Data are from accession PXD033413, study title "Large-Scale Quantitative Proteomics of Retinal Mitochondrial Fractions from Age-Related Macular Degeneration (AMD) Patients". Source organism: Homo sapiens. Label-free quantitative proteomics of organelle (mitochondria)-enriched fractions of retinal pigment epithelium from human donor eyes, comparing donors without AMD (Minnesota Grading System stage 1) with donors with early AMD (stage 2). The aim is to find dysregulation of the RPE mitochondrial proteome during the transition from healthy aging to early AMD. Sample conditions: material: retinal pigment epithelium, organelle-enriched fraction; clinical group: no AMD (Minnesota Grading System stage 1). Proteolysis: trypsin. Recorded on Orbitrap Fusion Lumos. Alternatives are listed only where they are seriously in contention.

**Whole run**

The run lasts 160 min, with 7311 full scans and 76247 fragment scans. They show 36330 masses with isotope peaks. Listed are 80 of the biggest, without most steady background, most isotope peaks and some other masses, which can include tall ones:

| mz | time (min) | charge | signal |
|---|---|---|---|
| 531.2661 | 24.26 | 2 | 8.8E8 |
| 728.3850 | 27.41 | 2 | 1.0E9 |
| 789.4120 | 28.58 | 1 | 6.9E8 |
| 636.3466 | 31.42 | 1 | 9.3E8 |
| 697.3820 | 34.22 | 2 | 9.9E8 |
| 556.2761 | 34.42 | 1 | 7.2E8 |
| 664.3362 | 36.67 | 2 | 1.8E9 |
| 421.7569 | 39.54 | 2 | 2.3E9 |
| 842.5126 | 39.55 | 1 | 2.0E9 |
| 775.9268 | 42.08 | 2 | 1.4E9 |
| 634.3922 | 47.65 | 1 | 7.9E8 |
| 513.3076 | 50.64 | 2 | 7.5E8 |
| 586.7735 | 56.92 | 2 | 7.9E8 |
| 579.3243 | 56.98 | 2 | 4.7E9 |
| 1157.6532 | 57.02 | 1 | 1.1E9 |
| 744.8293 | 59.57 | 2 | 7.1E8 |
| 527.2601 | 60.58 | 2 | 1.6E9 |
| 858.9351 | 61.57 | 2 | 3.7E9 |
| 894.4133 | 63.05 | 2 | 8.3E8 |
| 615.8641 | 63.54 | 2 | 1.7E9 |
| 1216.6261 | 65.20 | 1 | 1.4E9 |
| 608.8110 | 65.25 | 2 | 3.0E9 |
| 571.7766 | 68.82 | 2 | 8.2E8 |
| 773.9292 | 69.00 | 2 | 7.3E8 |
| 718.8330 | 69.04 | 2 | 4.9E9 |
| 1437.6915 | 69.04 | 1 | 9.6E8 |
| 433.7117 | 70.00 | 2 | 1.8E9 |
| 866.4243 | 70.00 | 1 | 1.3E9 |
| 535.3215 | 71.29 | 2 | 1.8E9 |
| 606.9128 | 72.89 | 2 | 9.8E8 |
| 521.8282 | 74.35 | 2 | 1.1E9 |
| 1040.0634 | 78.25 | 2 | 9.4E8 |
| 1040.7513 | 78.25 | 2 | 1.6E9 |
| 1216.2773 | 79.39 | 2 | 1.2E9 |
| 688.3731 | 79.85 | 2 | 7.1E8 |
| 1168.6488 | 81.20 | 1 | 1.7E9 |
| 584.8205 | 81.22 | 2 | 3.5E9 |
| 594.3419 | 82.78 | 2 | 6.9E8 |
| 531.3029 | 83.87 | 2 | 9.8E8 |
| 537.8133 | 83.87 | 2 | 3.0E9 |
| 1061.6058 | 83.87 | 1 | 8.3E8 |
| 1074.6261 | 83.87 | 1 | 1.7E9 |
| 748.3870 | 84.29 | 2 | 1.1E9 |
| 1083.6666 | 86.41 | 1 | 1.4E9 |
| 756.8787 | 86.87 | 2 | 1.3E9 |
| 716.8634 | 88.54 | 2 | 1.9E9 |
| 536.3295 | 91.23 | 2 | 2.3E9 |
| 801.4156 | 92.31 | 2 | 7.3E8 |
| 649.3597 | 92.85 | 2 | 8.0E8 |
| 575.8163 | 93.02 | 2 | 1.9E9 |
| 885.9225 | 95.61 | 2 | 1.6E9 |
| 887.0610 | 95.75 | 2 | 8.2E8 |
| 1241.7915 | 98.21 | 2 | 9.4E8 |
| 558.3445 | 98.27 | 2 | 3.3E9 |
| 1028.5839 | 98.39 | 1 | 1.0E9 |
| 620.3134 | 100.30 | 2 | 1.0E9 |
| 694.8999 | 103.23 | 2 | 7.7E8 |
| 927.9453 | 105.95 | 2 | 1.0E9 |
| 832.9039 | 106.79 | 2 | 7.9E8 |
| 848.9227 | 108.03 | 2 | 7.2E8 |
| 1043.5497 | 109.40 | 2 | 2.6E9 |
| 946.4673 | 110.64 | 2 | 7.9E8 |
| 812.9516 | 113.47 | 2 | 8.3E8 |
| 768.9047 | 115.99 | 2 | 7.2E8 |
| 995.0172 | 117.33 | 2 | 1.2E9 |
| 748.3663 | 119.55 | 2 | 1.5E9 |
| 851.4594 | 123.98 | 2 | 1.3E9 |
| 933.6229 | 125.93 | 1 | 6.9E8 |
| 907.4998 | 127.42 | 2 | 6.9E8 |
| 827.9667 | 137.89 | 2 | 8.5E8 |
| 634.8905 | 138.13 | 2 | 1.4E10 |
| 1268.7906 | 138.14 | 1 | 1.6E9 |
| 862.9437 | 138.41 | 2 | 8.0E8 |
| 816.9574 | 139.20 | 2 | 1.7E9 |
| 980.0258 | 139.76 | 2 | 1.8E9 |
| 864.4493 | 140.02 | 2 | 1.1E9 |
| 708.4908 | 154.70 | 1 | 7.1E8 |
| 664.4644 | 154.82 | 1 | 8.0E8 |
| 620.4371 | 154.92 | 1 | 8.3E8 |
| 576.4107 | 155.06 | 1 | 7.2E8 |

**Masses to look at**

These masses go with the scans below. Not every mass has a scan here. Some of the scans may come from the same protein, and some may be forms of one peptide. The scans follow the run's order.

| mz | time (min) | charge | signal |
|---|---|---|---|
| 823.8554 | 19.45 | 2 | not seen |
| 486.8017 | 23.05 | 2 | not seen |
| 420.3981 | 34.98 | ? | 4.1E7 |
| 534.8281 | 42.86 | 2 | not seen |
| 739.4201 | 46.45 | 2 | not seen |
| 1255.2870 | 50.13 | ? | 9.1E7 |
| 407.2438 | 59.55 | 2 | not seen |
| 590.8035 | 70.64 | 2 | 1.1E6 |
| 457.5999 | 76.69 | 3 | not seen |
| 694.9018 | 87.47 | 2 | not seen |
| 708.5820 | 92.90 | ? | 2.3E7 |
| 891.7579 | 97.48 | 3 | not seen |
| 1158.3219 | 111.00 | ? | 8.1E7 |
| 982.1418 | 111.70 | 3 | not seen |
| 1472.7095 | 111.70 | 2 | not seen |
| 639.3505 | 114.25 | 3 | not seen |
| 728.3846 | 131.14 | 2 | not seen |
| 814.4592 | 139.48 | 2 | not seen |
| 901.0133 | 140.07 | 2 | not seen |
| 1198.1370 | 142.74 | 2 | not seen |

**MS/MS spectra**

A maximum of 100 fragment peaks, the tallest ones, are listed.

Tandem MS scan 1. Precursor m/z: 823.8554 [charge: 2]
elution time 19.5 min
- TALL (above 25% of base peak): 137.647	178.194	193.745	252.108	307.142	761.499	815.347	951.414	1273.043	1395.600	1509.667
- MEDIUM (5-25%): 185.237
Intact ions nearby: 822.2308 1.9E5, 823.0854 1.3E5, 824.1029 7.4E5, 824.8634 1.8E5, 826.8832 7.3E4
Fragment ions: 307.142 y2 +C[Carbamidomethyl]K, 951.414 y8, 1395.600 y12, 252.108 b2 +HN, 815.347 p-NH3(2+)
Peptide: HNSLEDTDQGKN[Deamidated]C[Carbamidomethyl]K 0.85
Protein: BTB/POZ domain-containing protein KCTD4 (KCTD4, Q8WVF5)

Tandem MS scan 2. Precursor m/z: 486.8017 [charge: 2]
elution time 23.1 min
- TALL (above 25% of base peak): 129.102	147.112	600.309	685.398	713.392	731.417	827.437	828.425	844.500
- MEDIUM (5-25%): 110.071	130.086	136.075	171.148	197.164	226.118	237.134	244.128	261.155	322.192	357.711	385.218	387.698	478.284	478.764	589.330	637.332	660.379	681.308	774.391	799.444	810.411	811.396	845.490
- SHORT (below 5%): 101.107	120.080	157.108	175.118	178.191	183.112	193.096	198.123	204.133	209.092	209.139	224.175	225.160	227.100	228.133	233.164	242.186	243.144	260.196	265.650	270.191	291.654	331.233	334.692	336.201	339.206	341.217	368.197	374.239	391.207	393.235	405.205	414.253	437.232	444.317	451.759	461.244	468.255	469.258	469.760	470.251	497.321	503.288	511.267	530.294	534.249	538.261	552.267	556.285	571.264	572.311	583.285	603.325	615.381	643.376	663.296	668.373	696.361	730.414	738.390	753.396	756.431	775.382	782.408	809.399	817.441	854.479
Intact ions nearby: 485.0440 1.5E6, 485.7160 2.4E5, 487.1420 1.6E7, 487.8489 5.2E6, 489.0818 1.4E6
Fragment ions: 147.112 y1 +K, 341.217 y3 +PP, 497.321 y4 +R, 660.379 y5 +Y, 731.417 y6 +A, 844.500 y7 +L, 242.186 b2 +KL, 129.102 y1-H2O, 130.086 y1-NH3, 224.175 b2-H2O, 225.160 b2-NH3, 101.107 a1, 478.284 p-NH3(2+), 136.075 Imm-Y
Peptide: KLAYRPPK 0.99
Protein: Cytochrome c1, heme protein, mitochondrial (CYC1, P08574)

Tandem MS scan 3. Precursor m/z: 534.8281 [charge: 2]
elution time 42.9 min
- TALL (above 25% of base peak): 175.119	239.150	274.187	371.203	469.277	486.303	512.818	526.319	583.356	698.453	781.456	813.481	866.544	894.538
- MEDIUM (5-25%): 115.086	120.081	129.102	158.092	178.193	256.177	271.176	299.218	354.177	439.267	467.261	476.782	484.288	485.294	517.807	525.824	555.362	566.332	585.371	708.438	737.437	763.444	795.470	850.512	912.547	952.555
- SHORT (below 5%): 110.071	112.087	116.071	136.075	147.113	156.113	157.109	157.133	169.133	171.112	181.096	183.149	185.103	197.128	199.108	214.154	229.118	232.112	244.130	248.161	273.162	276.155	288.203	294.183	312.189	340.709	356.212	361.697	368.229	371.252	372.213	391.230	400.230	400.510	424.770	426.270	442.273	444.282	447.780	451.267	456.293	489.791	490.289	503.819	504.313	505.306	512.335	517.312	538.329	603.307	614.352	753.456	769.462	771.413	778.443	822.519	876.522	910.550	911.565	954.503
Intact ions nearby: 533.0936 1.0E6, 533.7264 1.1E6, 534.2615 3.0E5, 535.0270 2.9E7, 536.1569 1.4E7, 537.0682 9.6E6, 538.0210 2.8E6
Fragment ions: 175.119 y1 +R, 288.203 y2 +L, 486.303 y4 +PT, 585.371 y5 +V, 698.453 y6 +I, 813.481 y7 +D, 485.294 y8(2+) +R, 256.177 b2 +VR, 371.203 b3 +D, 484.288 b4 +I, 583.356 b5 +V, 340.709 b6(2+) +P, 781.456 b7 +T, 391.230 b7(2+), 894.538 b8 +L, 157.109 y1-H2O, 158.092 y1-NH3, 271.176 y2-NH3, 469.277 y4-NH3, 795.470 y7-H2O, 952.555 y8-NH3, 476.782 y8-NH3(2+), 239.150 b2-NH3, 354.177 b3-NH3, 467.261 b4-NH3, 566.332 b5-NH3, 763.444 b7-H2O, 876.522 b8-H2O, 456.293 a4, 555.362 a5, 753.456 a7, 866.544 a8, 525.824 p-H2O(2+), 526.319 p-NH3(2+), 169.133 internal-VP-CO, 171.112 internal-PT-CO, 181.096 internal-PT-H2O, 197.128 internal-VP, 199.108 internal-PT, 229.118 internal-DI, 294.183 internal-PTL-H2O, 312.189 internal-PTL, 112.087 Imm-R-NH3
Peptide: VRDIVPTLR 0.99
Protein: 2-hydroxyacyl-CoA lyase 2 (ILVBL, A1L0T0)

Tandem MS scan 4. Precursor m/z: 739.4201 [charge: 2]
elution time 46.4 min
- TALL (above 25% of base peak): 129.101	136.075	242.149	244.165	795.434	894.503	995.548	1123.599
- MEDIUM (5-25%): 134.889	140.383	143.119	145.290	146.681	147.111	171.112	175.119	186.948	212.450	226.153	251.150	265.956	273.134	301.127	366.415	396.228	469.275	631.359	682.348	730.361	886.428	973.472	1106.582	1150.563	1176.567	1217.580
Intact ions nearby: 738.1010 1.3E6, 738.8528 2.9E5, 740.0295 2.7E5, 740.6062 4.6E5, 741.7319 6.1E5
Fragment ions: 147.111 y1 +K, 244.165 y2 +P, 469.275 y5 +GPA, 795.434 y9, 894.503 y10 +V, 995.548 y11 +T, 1123.599 y12 +Q, 171.112 b2 +VA, 242.149 b3 +A, 129.101 y1-H2O, 226.153 y2-H2O, 1106.582 y12-NH3, 143.119 a2
Peptide: VAALQTVGPTAGPAPK 0.99
Protein: Uncharacterized protein KIAA2013 (KIAA2013, Q8IYS2)

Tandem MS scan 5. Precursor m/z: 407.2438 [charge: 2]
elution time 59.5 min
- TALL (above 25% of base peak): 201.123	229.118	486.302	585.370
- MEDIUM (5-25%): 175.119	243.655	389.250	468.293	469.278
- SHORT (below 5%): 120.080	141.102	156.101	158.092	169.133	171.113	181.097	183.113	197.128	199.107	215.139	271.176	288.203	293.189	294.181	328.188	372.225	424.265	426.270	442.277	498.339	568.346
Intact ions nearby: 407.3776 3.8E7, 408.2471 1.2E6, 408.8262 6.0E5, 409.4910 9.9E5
Compared with scan 3, the neutral mass is about 255.17 Da lighter. Recurring here: that scan's y1, y2, y4 and y5. Moved by the same mass: scan 3's b4 to 229.118 (b2 here), b5 to 328.188 (b3 here).
Fragment ions: 175.119 y1 +R, 288.203 y2 +L, 389.250 y3 +T, 486.302 y4 +P, 243.655 y4(2+), 585.370 y5 +V, 293.189 y5(2+), 229.118 b2 +DI, 328.188 b3 +V, 158.092 y1-NH3, 271.176 y2-NH3, 372.225 y3-NH3, 468.293 y4-H2O, 469.278 y4-NH3, 568.346 y5-NH3, 201.123 a2, 169.133 internal-VP-CO, 171.113 internal-PT-CO, 181.097 internal-PT-H2O, 197.128 internal-VP, 199.107 internal-PT, 215.139 internal-TL
Peptide: DIVPTLR 0.99
Protein: 2-hydroxyacyl-CoA lyase 2 (ILVBL, A1L0T0)

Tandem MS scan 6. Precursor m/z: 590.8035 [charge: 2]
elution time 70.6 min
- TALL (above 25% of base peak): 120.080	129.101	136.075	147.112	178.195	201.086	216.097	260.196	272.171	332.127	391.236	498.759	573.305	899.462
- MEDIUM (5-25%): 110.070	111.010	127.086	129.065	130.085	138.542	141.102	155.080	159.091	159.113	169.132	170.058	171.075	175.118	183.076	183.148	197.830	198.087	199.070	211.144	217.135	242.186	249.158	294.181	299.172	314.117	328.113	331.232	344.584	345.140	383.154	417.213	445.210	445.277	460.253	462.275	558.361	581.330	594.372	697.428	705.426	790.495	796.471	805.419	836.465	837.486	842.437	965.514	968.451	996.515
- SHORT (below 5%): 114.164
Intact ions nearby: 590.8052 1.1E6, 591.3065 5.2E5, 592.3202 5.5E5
Fragment ions: 147.112 y1 +K, 260.196 y2 +I, 331.232 y3 +A, 445.277 y4 +N, 558.361 y5 +I, 705.426 y6 +F, 836.465 y7 +M, 965.514 y8 +E, 216.097 b2 +TN, 345.140 b3 +E, 129.101 y1-H2O, 130.085 y1-NH3, 242.186 y2-H2O, 198.087 b2-H2O, 199.070 b2-NH3, 328.113 b3-NH3, 299.172 internal-INA, 120.080 Imm-F
Peptide: TNEMFINAIK 0.99
Protein: Brefeldin A-inhibited guanine nucleotide-exchange protein 1 (ARFGEF1, Q9Y6D6)

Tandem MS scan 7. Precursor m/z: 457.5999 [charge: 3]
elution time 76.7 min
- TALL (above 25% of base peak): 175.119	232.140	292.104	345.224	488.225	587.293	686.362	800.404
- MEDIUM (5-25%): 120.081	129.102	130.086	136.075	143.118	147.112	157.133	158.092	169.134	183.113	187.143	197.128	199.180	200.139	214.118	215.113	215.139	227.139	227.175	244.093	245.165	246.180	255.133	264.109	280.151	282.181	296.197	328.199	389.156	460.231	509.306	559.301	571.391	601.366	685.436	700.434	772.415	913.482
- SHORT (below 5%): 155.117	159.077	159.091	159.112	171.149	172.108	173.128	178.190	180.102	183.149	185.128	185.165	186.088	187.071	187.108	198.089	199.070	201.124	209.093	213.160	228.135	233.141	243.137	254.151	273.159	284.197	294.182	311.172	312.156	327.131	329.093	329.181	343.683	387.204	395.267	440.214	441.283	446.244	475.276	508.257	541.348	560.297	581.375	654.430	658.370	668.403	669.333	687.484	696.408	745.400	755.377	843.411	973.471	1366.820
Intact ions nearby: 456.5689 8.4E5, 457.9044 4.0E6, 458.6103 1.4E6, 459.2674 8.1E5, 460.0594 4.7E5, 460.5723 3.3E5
Fragment ions: 175.119 y1 +R, 232.140 y2 +G, 345.224 y3 +I, 571.391 y5 +IL, 685.436 y6 +N, 292.104 b3 +D[Dehydrated]GH, 389.156 b4 +P, 488.225 b5 +V, 587.293 b6 +V, 686.362 b7 +V, 343.683 b7(2+), 800.404 b8 +N, 913.482 b9 +I, 158.092 y1-NH3, 215.113 y2-NH3, 328.199 y3-NH3, 441.283 y4-NH3, 668.403 y6-NH3, 264.109 a3, 460.231 a5, 559.301 a6, 658.370 a7, 772.415 a8, 169.134 internal-PV-CO, 197.128 internal-PV, 199.180 internal-IL-CO, 200.139 internal-NI-CO, 214.118 internal-VN, 227.175 internal-IL, 228.135 internal-NI, 284.197 internal-LIG, 296.197 internal-PVV, 395.267 internal-PVVV, 509.306 internal-PVVVN, 233.141 y2 M+1
Peptide: D[Dehydrated]GHPVVVNILIGR 0.85
Protein: 2-hydroxyacyl-CoA lyase 2 (ILVBL, A1L0T0)

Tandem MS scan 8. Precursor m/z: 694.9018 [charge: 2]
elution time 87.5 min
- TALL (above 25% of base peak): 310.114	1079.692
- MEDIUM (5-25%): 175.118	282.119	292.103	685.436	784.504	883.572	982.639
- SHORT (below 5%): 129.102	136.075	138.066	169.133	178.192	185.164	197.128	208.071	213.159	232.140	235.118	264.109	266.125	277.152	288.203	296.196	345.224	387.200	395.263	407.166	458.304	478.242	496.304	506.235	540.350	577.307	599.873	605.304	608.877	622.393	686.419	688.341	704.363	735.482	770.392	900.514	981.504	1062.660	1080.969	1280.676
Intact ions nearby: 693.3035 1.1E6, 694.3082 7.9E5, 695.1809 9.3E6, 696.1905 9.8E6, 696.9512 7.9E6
Against scan 7, this peptide measures about 18.01 Da heavier. Shared peaks include scan 7's y1, y2, y3 and y6. Moved by the same mass: that scan's b3 to 310.114, b4 to 407.166, b5 to 506.235, b6 to 605.304.
Fragment ions: 175.118 y1 +R, 232.140 y2 +G, 345.224 y3 +I, 458.304 y4 +L, 685.436 y6 +NI, 784.504 y7 +V, 883.572 y8 +V, 982.639 y9 +V, 1079.692 y10 +P, 540.350 y10(2+), 608.877 y11(2+) +H, 310.114 b3 +DGH, 407.166 b4 +P, 506.235 b5 +V, 605.304 b6 +V, 1062.660 y10-NH3, 292.103 b3-H2O, 282.119 a3, 478.242 a5, 577.307 a6, 169.133 internal-PV-CO, 197.128 internal-PV, 235.118 internal-HP, 296.196 internal-PVV, 395.263 internal-PVVV, 622.393 internal-PVVVNI
Peptide: DGHPVVVNILIGR 0.99
Protein: 2-hydroxyacyl-CoA lyase 2 (ILVBL, A1L0T0)

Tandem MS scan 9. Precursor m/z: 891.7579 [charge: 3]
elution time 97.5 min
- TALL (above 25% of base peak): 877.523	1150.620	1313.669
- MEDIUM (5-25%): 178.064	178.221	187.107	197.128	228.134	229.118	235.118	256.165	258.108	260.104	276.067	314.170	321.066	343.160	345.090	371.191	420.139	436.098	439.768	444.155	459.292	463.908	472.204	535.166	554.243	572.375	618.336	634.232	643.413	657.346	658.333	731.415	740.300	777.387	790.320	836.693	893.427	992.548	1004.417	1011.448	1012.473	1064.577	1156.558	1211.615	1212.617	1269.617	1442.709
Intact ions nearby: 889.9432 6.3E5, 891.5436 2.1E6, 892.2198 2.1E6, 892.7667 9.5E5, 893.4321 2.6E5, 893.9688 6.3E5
Fragment ions: 459.292 y5, 572.375 y6 +I, 643.413 y7 +A, 877.523 y9 +PH, 992.548 y10 +D, 1150.620 y12 +SA, 657.346 y13(2+) +Y, 256.165 b3 +AAL, 371.191 b4 +D, 790.320 b7 +C[Carbamidomethyl]C[Carbamidomethyl]V, 1004.417 b9 +VD, 777.387 y15-NH3(2+), 228.134 internal-VQ, 229.118 internal-LD, 235.118 internal-PH, 258.108 internal-QE, 260.104 internal-C[Carbamidomethyl]V, 314.170 internal-VVD, 321.066 internal-C[Carbamidomethyl]C[Carbamidomethyl], 343.160 internal-DVQ, 420.139 internal-C[Carbamidomethyl]C[Carbamidomethyl]V, 472.204 internal-DVQE, 535.166 internal-DC[Carbamidomethyl]C[Carbamidomethyl]V
Peptide: AALDC[Carbamidomethyl]C[Carbamidomethyl]VVDVQEYSADPHAIAGALK 0.99
Protein: Rho GTPase-activating protein 44 (ARHGAP44, Q17R89)

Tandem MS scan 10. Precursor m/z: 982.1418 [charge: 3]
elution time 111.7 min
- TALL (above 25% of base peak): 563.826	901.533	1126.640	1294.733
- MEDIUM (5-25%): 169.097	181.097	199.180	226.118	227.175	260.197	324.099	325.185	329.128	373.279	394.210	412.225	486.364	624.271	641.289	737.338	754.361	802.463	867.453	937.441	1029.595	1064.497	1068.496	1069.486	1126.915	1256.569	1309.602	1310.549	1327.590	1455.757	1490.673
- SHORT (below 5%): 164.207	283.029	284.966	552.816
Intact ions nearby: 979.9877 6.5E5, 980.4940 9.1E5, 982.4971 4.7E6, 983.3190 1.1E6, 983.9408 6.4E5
Fragment ions: 260.197 y2 +LK, 373.279 y3 +L, 486.364 y4 +L, 802.463 y7 +SND, 901.533 y8 +V, 1029.595 y9 +Q, 1126.640 y10 +P, 563.826 y10(2+), 1294.733 y12 +PA, 227.175 b2 +LL, 1068.496 b12, 1256.569 b14 +MG, 1327.590 b15 +A, 199.180 a2, 169.097 internal-PA, 226.118 internal-PQ, 324.099 internal-YC[Carbamidomethyl], 325.185 internal-PQV, 329.128 internal-C[Carbamidomethyl]PA, 394.210 internal-PAPQ, 641.289 internal-PQVSND
Peptide: LLEGDGGPNTGGMGAYC[Carbamidomethyl]PAPQVSNDLLLK 0.90
Protein: Trifunctional purine biosynthetic protein adenosine-3 (GART, P22102)

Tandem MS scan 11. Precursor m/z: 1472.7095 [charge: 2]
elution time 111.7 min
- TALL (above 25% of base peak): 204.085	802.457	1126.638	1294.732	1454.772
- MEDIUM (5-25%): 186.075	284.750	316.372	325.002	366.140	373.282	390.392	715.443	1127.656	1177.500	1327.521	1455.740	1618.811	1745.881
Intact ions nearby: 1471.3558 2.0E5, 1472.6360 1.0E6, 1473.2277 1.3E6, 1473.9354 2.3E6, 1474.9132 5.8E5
The same neutral mass as scan 10, in a different charge state and at about the same time. Recurring here: scan 10's y3, y7, y10 and y12.
Fragment ions: 373.282 y3 +LLK, 715.443 y6 +NDL, 802.457 y7 +S, 1126.638 y10 +PQV, 1294.732 y12 +PA, 1454.772 y13 +C[Carbamidomethyl], 1745.881 y16 +GAY
Peptide: LLEGDGGPNTGGMGAYC[Carbamidomethyl]PAPQVSNDLLLK 0.90
Protein: Trifunctional purine biosynthetic protein adenosine-3 (GART, P22102)

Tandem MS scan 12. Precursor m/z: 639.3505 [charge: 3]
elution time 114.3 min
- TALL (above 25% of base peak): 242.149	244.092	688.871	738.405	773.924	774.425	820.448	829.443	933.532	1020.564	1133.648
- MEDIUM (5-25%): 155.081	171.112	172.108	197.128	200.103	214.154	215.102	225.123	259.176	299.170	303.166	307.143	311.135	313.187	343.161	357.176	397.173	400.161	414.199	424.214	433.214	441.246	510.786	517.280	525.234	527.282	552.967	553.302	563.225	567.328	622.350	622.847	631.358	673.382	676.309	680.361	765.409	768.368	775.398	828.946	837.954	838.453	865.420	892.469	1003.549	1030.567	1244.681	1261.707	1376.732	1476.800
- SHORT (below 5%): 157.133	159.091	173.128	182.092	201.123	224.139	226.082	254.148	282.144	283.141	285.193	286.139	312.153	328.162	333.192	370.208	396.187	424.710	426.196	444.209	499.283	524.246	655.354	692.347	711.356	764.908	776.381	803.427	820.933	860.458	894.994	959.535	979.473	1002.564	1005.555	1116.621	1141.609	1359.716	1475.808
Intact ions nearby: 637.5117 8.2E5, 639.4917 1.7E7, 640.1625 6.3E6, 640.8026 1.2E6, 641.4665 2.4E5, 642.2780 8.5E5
Fragment ions: 307.143 y2 +C[Carbamidomethyl]K, 517.280 y4 +PL, 673.382 y5 +R, 820.448 y6 +F, 933.532 y7 +L, 1020.564 y8 +S, 510.786 y8(2+), 1133.648 y9 +L, 567.328 y9(2+), 1261.707 y10 +Q, 631.358 y10(2+), 1376.732 y11 +D, 688.871 y11(2+), 1475.808 y12 +V, 738.405 y12(2+), 773.924 y13(2+) +A, 837.954 y14(2+) +Q, 242.149 b3 +GAL, 370.208 b4 +Q, 441.246 b5 +A, 803.427 y6-NH3, 1002.564 y8-H2O, 1116.621 y9-NH3, 1244.681 y10-NH3, 622.350 y10-H2O(2+), 622.847 y10-NH3(2+), 1359.716 y11-NH3, 680.361 y11-NH3(2+), 765.409 y13-NH3(2+), 828.946 y14-H2O(2+), 829.443 y14-NH3(2+), 224.139 b3-H2O, 424.214 b5-NH3, 214.154 a3, 171.112 internal-AV, 172.108 internal-QA-CO, 173.128 internal-LS-CO, 200.103 internal-QA, 201.123 internal-LS, 215.102 internal-VD, 244.092 internal-DQ, 286.139 internal-AVD, 299.170 internal-QAV, 313.187 internal-ALQ, 343.161 internal-VDQ, 357.176 internal-DQL, 414.199 internal-QAVD, 444.209 internal-DQLS, 774.425 y13(2+) M+1, 838.453 y14(2+) M+1, 1476.800 y12 M+1
Peptide: GALQAVDQLSLFRPLC[Carbamidomethyl]K 0.99
Protein: 2-hydroxyacyl-CoA lyase 2 (ILVBL, A1L0T0)

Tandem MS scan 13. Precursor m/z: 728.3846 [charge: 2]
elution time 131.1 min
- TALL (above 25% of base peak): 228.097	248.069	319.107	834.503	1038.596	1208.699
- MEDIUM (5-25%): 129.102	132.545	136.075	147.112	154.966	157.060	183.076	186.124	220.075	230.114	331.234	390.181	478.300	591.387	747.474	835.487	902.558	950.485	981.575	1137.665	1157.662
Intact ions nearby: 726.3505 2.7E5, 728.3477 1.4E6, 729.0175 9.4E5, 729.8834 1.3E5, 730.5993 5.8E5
Fragment ions: 147.112 y1 +K, 331.234 y3 +AL, 478.300 y4 +F, 591.387 y5 +L, 747.474 y7 +GV, 834.503 y8 +S, 981.575 y9 +F, 1038.596 y10 +G, 1137.665 y11 +V, 1208.699 y12 +A, 248.069 b2 +SC[Carbamidomethyl], 319.107 b3 +A, 129.102 y1-H2O, 220.075 a2
Peptide: SC[Carbamidomethyl]AVGFSGVLFALK 0.99
Protein: Rhomboid-related protein 4 (RHBDD1, Q8TEB9)

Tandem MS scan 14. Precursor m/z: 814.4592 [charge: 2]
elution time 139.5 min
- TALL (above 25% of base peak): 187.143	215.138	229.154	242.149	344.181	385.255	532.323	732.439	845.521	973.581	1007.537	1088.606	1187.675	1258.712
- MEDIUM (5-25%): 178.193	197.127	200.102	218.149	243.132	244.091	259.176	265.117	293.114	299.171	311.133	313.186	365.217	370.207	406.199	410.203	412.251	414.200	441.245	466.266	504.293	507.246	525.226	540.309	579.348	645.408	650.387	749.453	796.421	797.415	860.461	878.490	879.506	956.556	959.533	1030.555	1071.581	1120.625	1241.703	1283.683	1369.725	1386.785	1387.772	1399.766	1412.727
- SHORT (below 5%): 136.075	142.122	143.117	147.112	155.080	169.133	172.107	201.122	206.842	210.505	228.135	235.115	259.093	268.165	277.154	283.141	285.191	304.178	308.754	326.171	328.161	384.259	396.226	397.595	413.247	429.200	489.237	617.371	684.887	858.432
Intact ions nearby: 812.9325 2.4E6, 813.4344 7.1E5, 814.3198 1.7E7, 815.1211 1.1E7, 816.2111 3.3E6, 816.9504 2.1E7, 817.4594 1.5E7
Compared with scan 12, this peptide measures about 288.13 Da lighter. Shared peaks include scan 12's b3, b4 and b5. Shifted by that mass: that scan's y4 to 229.154 (y2 here), y5 to 385.255 (y3 here), y6 to 532.323 (y4 here), y7 to 645.408 (y5 here), y8 to 732.439 (y6 here).
Fragment ions: 229.154 y2 +PL, 385.255 y3 +R, 532.323 y4 +F, 645.408 y5 +L, 732.439 y6 +S, 845.521 y7 +L, 973.581 y8 +Q, 1088.606 y9 +D, 1187.675 y10 +V, 1258.712 y11 +A, 242.149 b3 +GAL, 370.207 b4 +Q, 441.245 b5 +A, 540.309 b6 +V, 1399.766 b13, 956.556 y8-NH3, 1071.581 y9-NH3, 684.887 y12-H2O(2+), 413.247 a5, 172.107 internal-QA-CO, 200.102 internal-QA, 201.122 internal-LS, 244.091 internal-DQ, 299.171 internal-QAV, 304.178 internal-FR, 313.186 internal-ALQ, 412.251 internal-LQAV, 414.200 internal-QAVD, 504.293 internal-SLFR
Peptide: GALQAVDQLSLFRPL 0.99
Protein: 2-hydroxyacyl-CoA lyase 2 (ILVBL, A1L0T0)

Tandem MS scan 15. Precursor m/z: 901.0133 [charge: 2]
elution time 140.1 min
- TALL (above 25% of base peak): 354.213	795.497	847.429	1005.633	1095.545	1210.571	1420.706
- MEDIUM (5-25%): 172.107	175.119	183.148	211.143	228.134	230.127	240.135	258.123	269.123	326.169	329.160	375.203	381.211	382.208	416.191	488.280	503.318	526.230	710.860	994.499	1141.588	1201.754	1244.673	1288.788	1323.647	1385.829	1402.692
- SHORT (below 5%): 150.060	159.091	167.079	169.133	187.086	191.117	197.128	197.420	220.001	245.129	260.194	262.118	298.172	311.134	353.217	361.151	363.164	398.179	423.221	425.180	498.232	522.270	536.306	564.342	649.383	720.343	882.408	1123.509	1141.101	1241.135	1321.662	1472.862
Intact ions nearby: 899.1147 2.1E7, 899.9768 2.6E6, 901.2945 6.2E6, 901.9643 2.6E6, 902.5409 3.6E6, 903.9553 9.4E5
Fragment ions: 260.194 y2 +LK, 795.497 y7, 1005.633 y9 +PL, 503.318 y9(2+), 1201.754 y11 +PV, 1288.788 y12 +S, 1385.829 y13 +P, 1472.862 y14 +S, 258.123 b2 +AW, 329.160 b3 +A, 416.191 b4 +S, 398.179 b4-H2O, 230.127 a2, 326.169 internal-PDL, 381.211 internal-PSPV, 423.221 internal-LPPD, 536.306 internal-PPDLL, 159.091 Imm-W
Peptide: AWASPSPVPLPPDLLLK 0.99
Protein: Bridge-like lipid transfer protein family member 2 (BLTP2, Q14667)

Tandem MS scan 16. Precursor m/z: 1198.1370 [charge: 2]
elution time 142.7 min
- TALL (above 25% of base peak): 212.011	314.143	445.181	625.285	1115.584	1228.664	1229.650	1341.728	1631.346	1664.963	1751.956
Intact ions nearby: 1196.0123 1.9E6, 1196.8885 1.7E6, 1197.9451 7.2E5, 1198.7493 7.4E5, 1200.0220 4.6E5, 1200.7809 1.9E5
Fragment ions: 1115.584 y11, 1228.664 y12 +L, 1341.728 y13 +L, 1664.963 y16 +PIL, 1751.956 y17 +S, 314.143 b3 +NAQ, 445.181 b4 +M
Peptide: NAQMAQSPILLLGGAAS[Formyl]TLLQNR 0.25; else NAQMAQSPILLLGGAAST[Formyl]LLQNR 0.10
The peaks do not settle the modification site.
Protein: 2-hydroxyacyl-CoA lyase 2 (ILVBL, A1L0T0), if the peptide is right

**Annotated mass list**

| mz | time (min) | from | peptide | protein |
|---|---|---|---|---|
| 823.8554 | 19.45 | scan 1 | HNSLEDTDQGKN[Deamidated]C[Carbamidomethyl]K | KCTD4 |
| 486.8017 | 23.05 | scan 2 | KLAYRPPK | CYC1 |
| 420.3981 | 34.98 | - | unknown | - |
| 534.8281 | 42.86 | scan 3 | VRDIVPTLR | ILVBL |
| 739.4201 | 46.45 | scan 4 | VAALQTVGPTAGPAPK | KIAA2013 |
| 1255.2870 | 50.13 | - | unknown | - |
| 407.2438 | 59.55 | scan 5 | DIVPTLR | ILVBL |
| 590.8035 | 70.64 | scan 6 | TNEMFINAIK | ARFGEF1 |
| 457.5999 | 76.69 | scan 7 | D[Dehydrated]GHPVVVNILIGR | ILVBL |
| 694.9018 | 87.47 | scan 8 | DGHPVVVNILIGR | ILVBL |
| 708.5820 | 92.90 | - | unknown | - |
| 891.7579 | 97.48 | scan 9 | AALDC[Carbamidomethyl]C[Carbamidomethyl]VVDVQEYSADPHAIAGALK | ARHGAP44 |
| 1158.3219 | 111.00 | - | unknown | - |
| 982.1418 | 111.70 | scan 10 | LLEGDGGPNTGGMGAYC[Carbamidomethyl]PAPQVSNDLLLK | GART |
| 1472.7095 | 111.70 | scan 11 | LLEGDGGPNTGGMGAYC[Carbamidomethyl]PAPQVSNDLLLK | GART |
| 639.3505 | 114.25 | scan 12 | GALQAVDQLSLFRPLC[Carbamidomethyl]K | ILVBL |
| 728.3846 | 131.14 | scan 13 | SC[Carbamidomethyl]AVGFSGVLFALK | RHBDD1 |
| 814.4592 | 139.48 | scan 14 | GALQAVDQLSLFRPL | ILVBL |
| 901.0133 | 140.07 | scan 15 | AWASPSPVPLPPDLLLK | BLTP2 |
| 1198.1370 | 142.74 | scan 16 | NAQMAQSPILLLGGAAS[Formyl]TLLQNR (only a guess) | ILVBL, if the peptide is right |

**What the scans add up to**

- Scans 3, 5, 7, 8, 12 and 14: 5 peptides of 2-hydroxyacyl-CoA lyase 2 (ILVBL, A1L0T0). These scans cover residues 158-174, 182-190 and 610-622 of its 632 residues. Scan 16 may belong here too.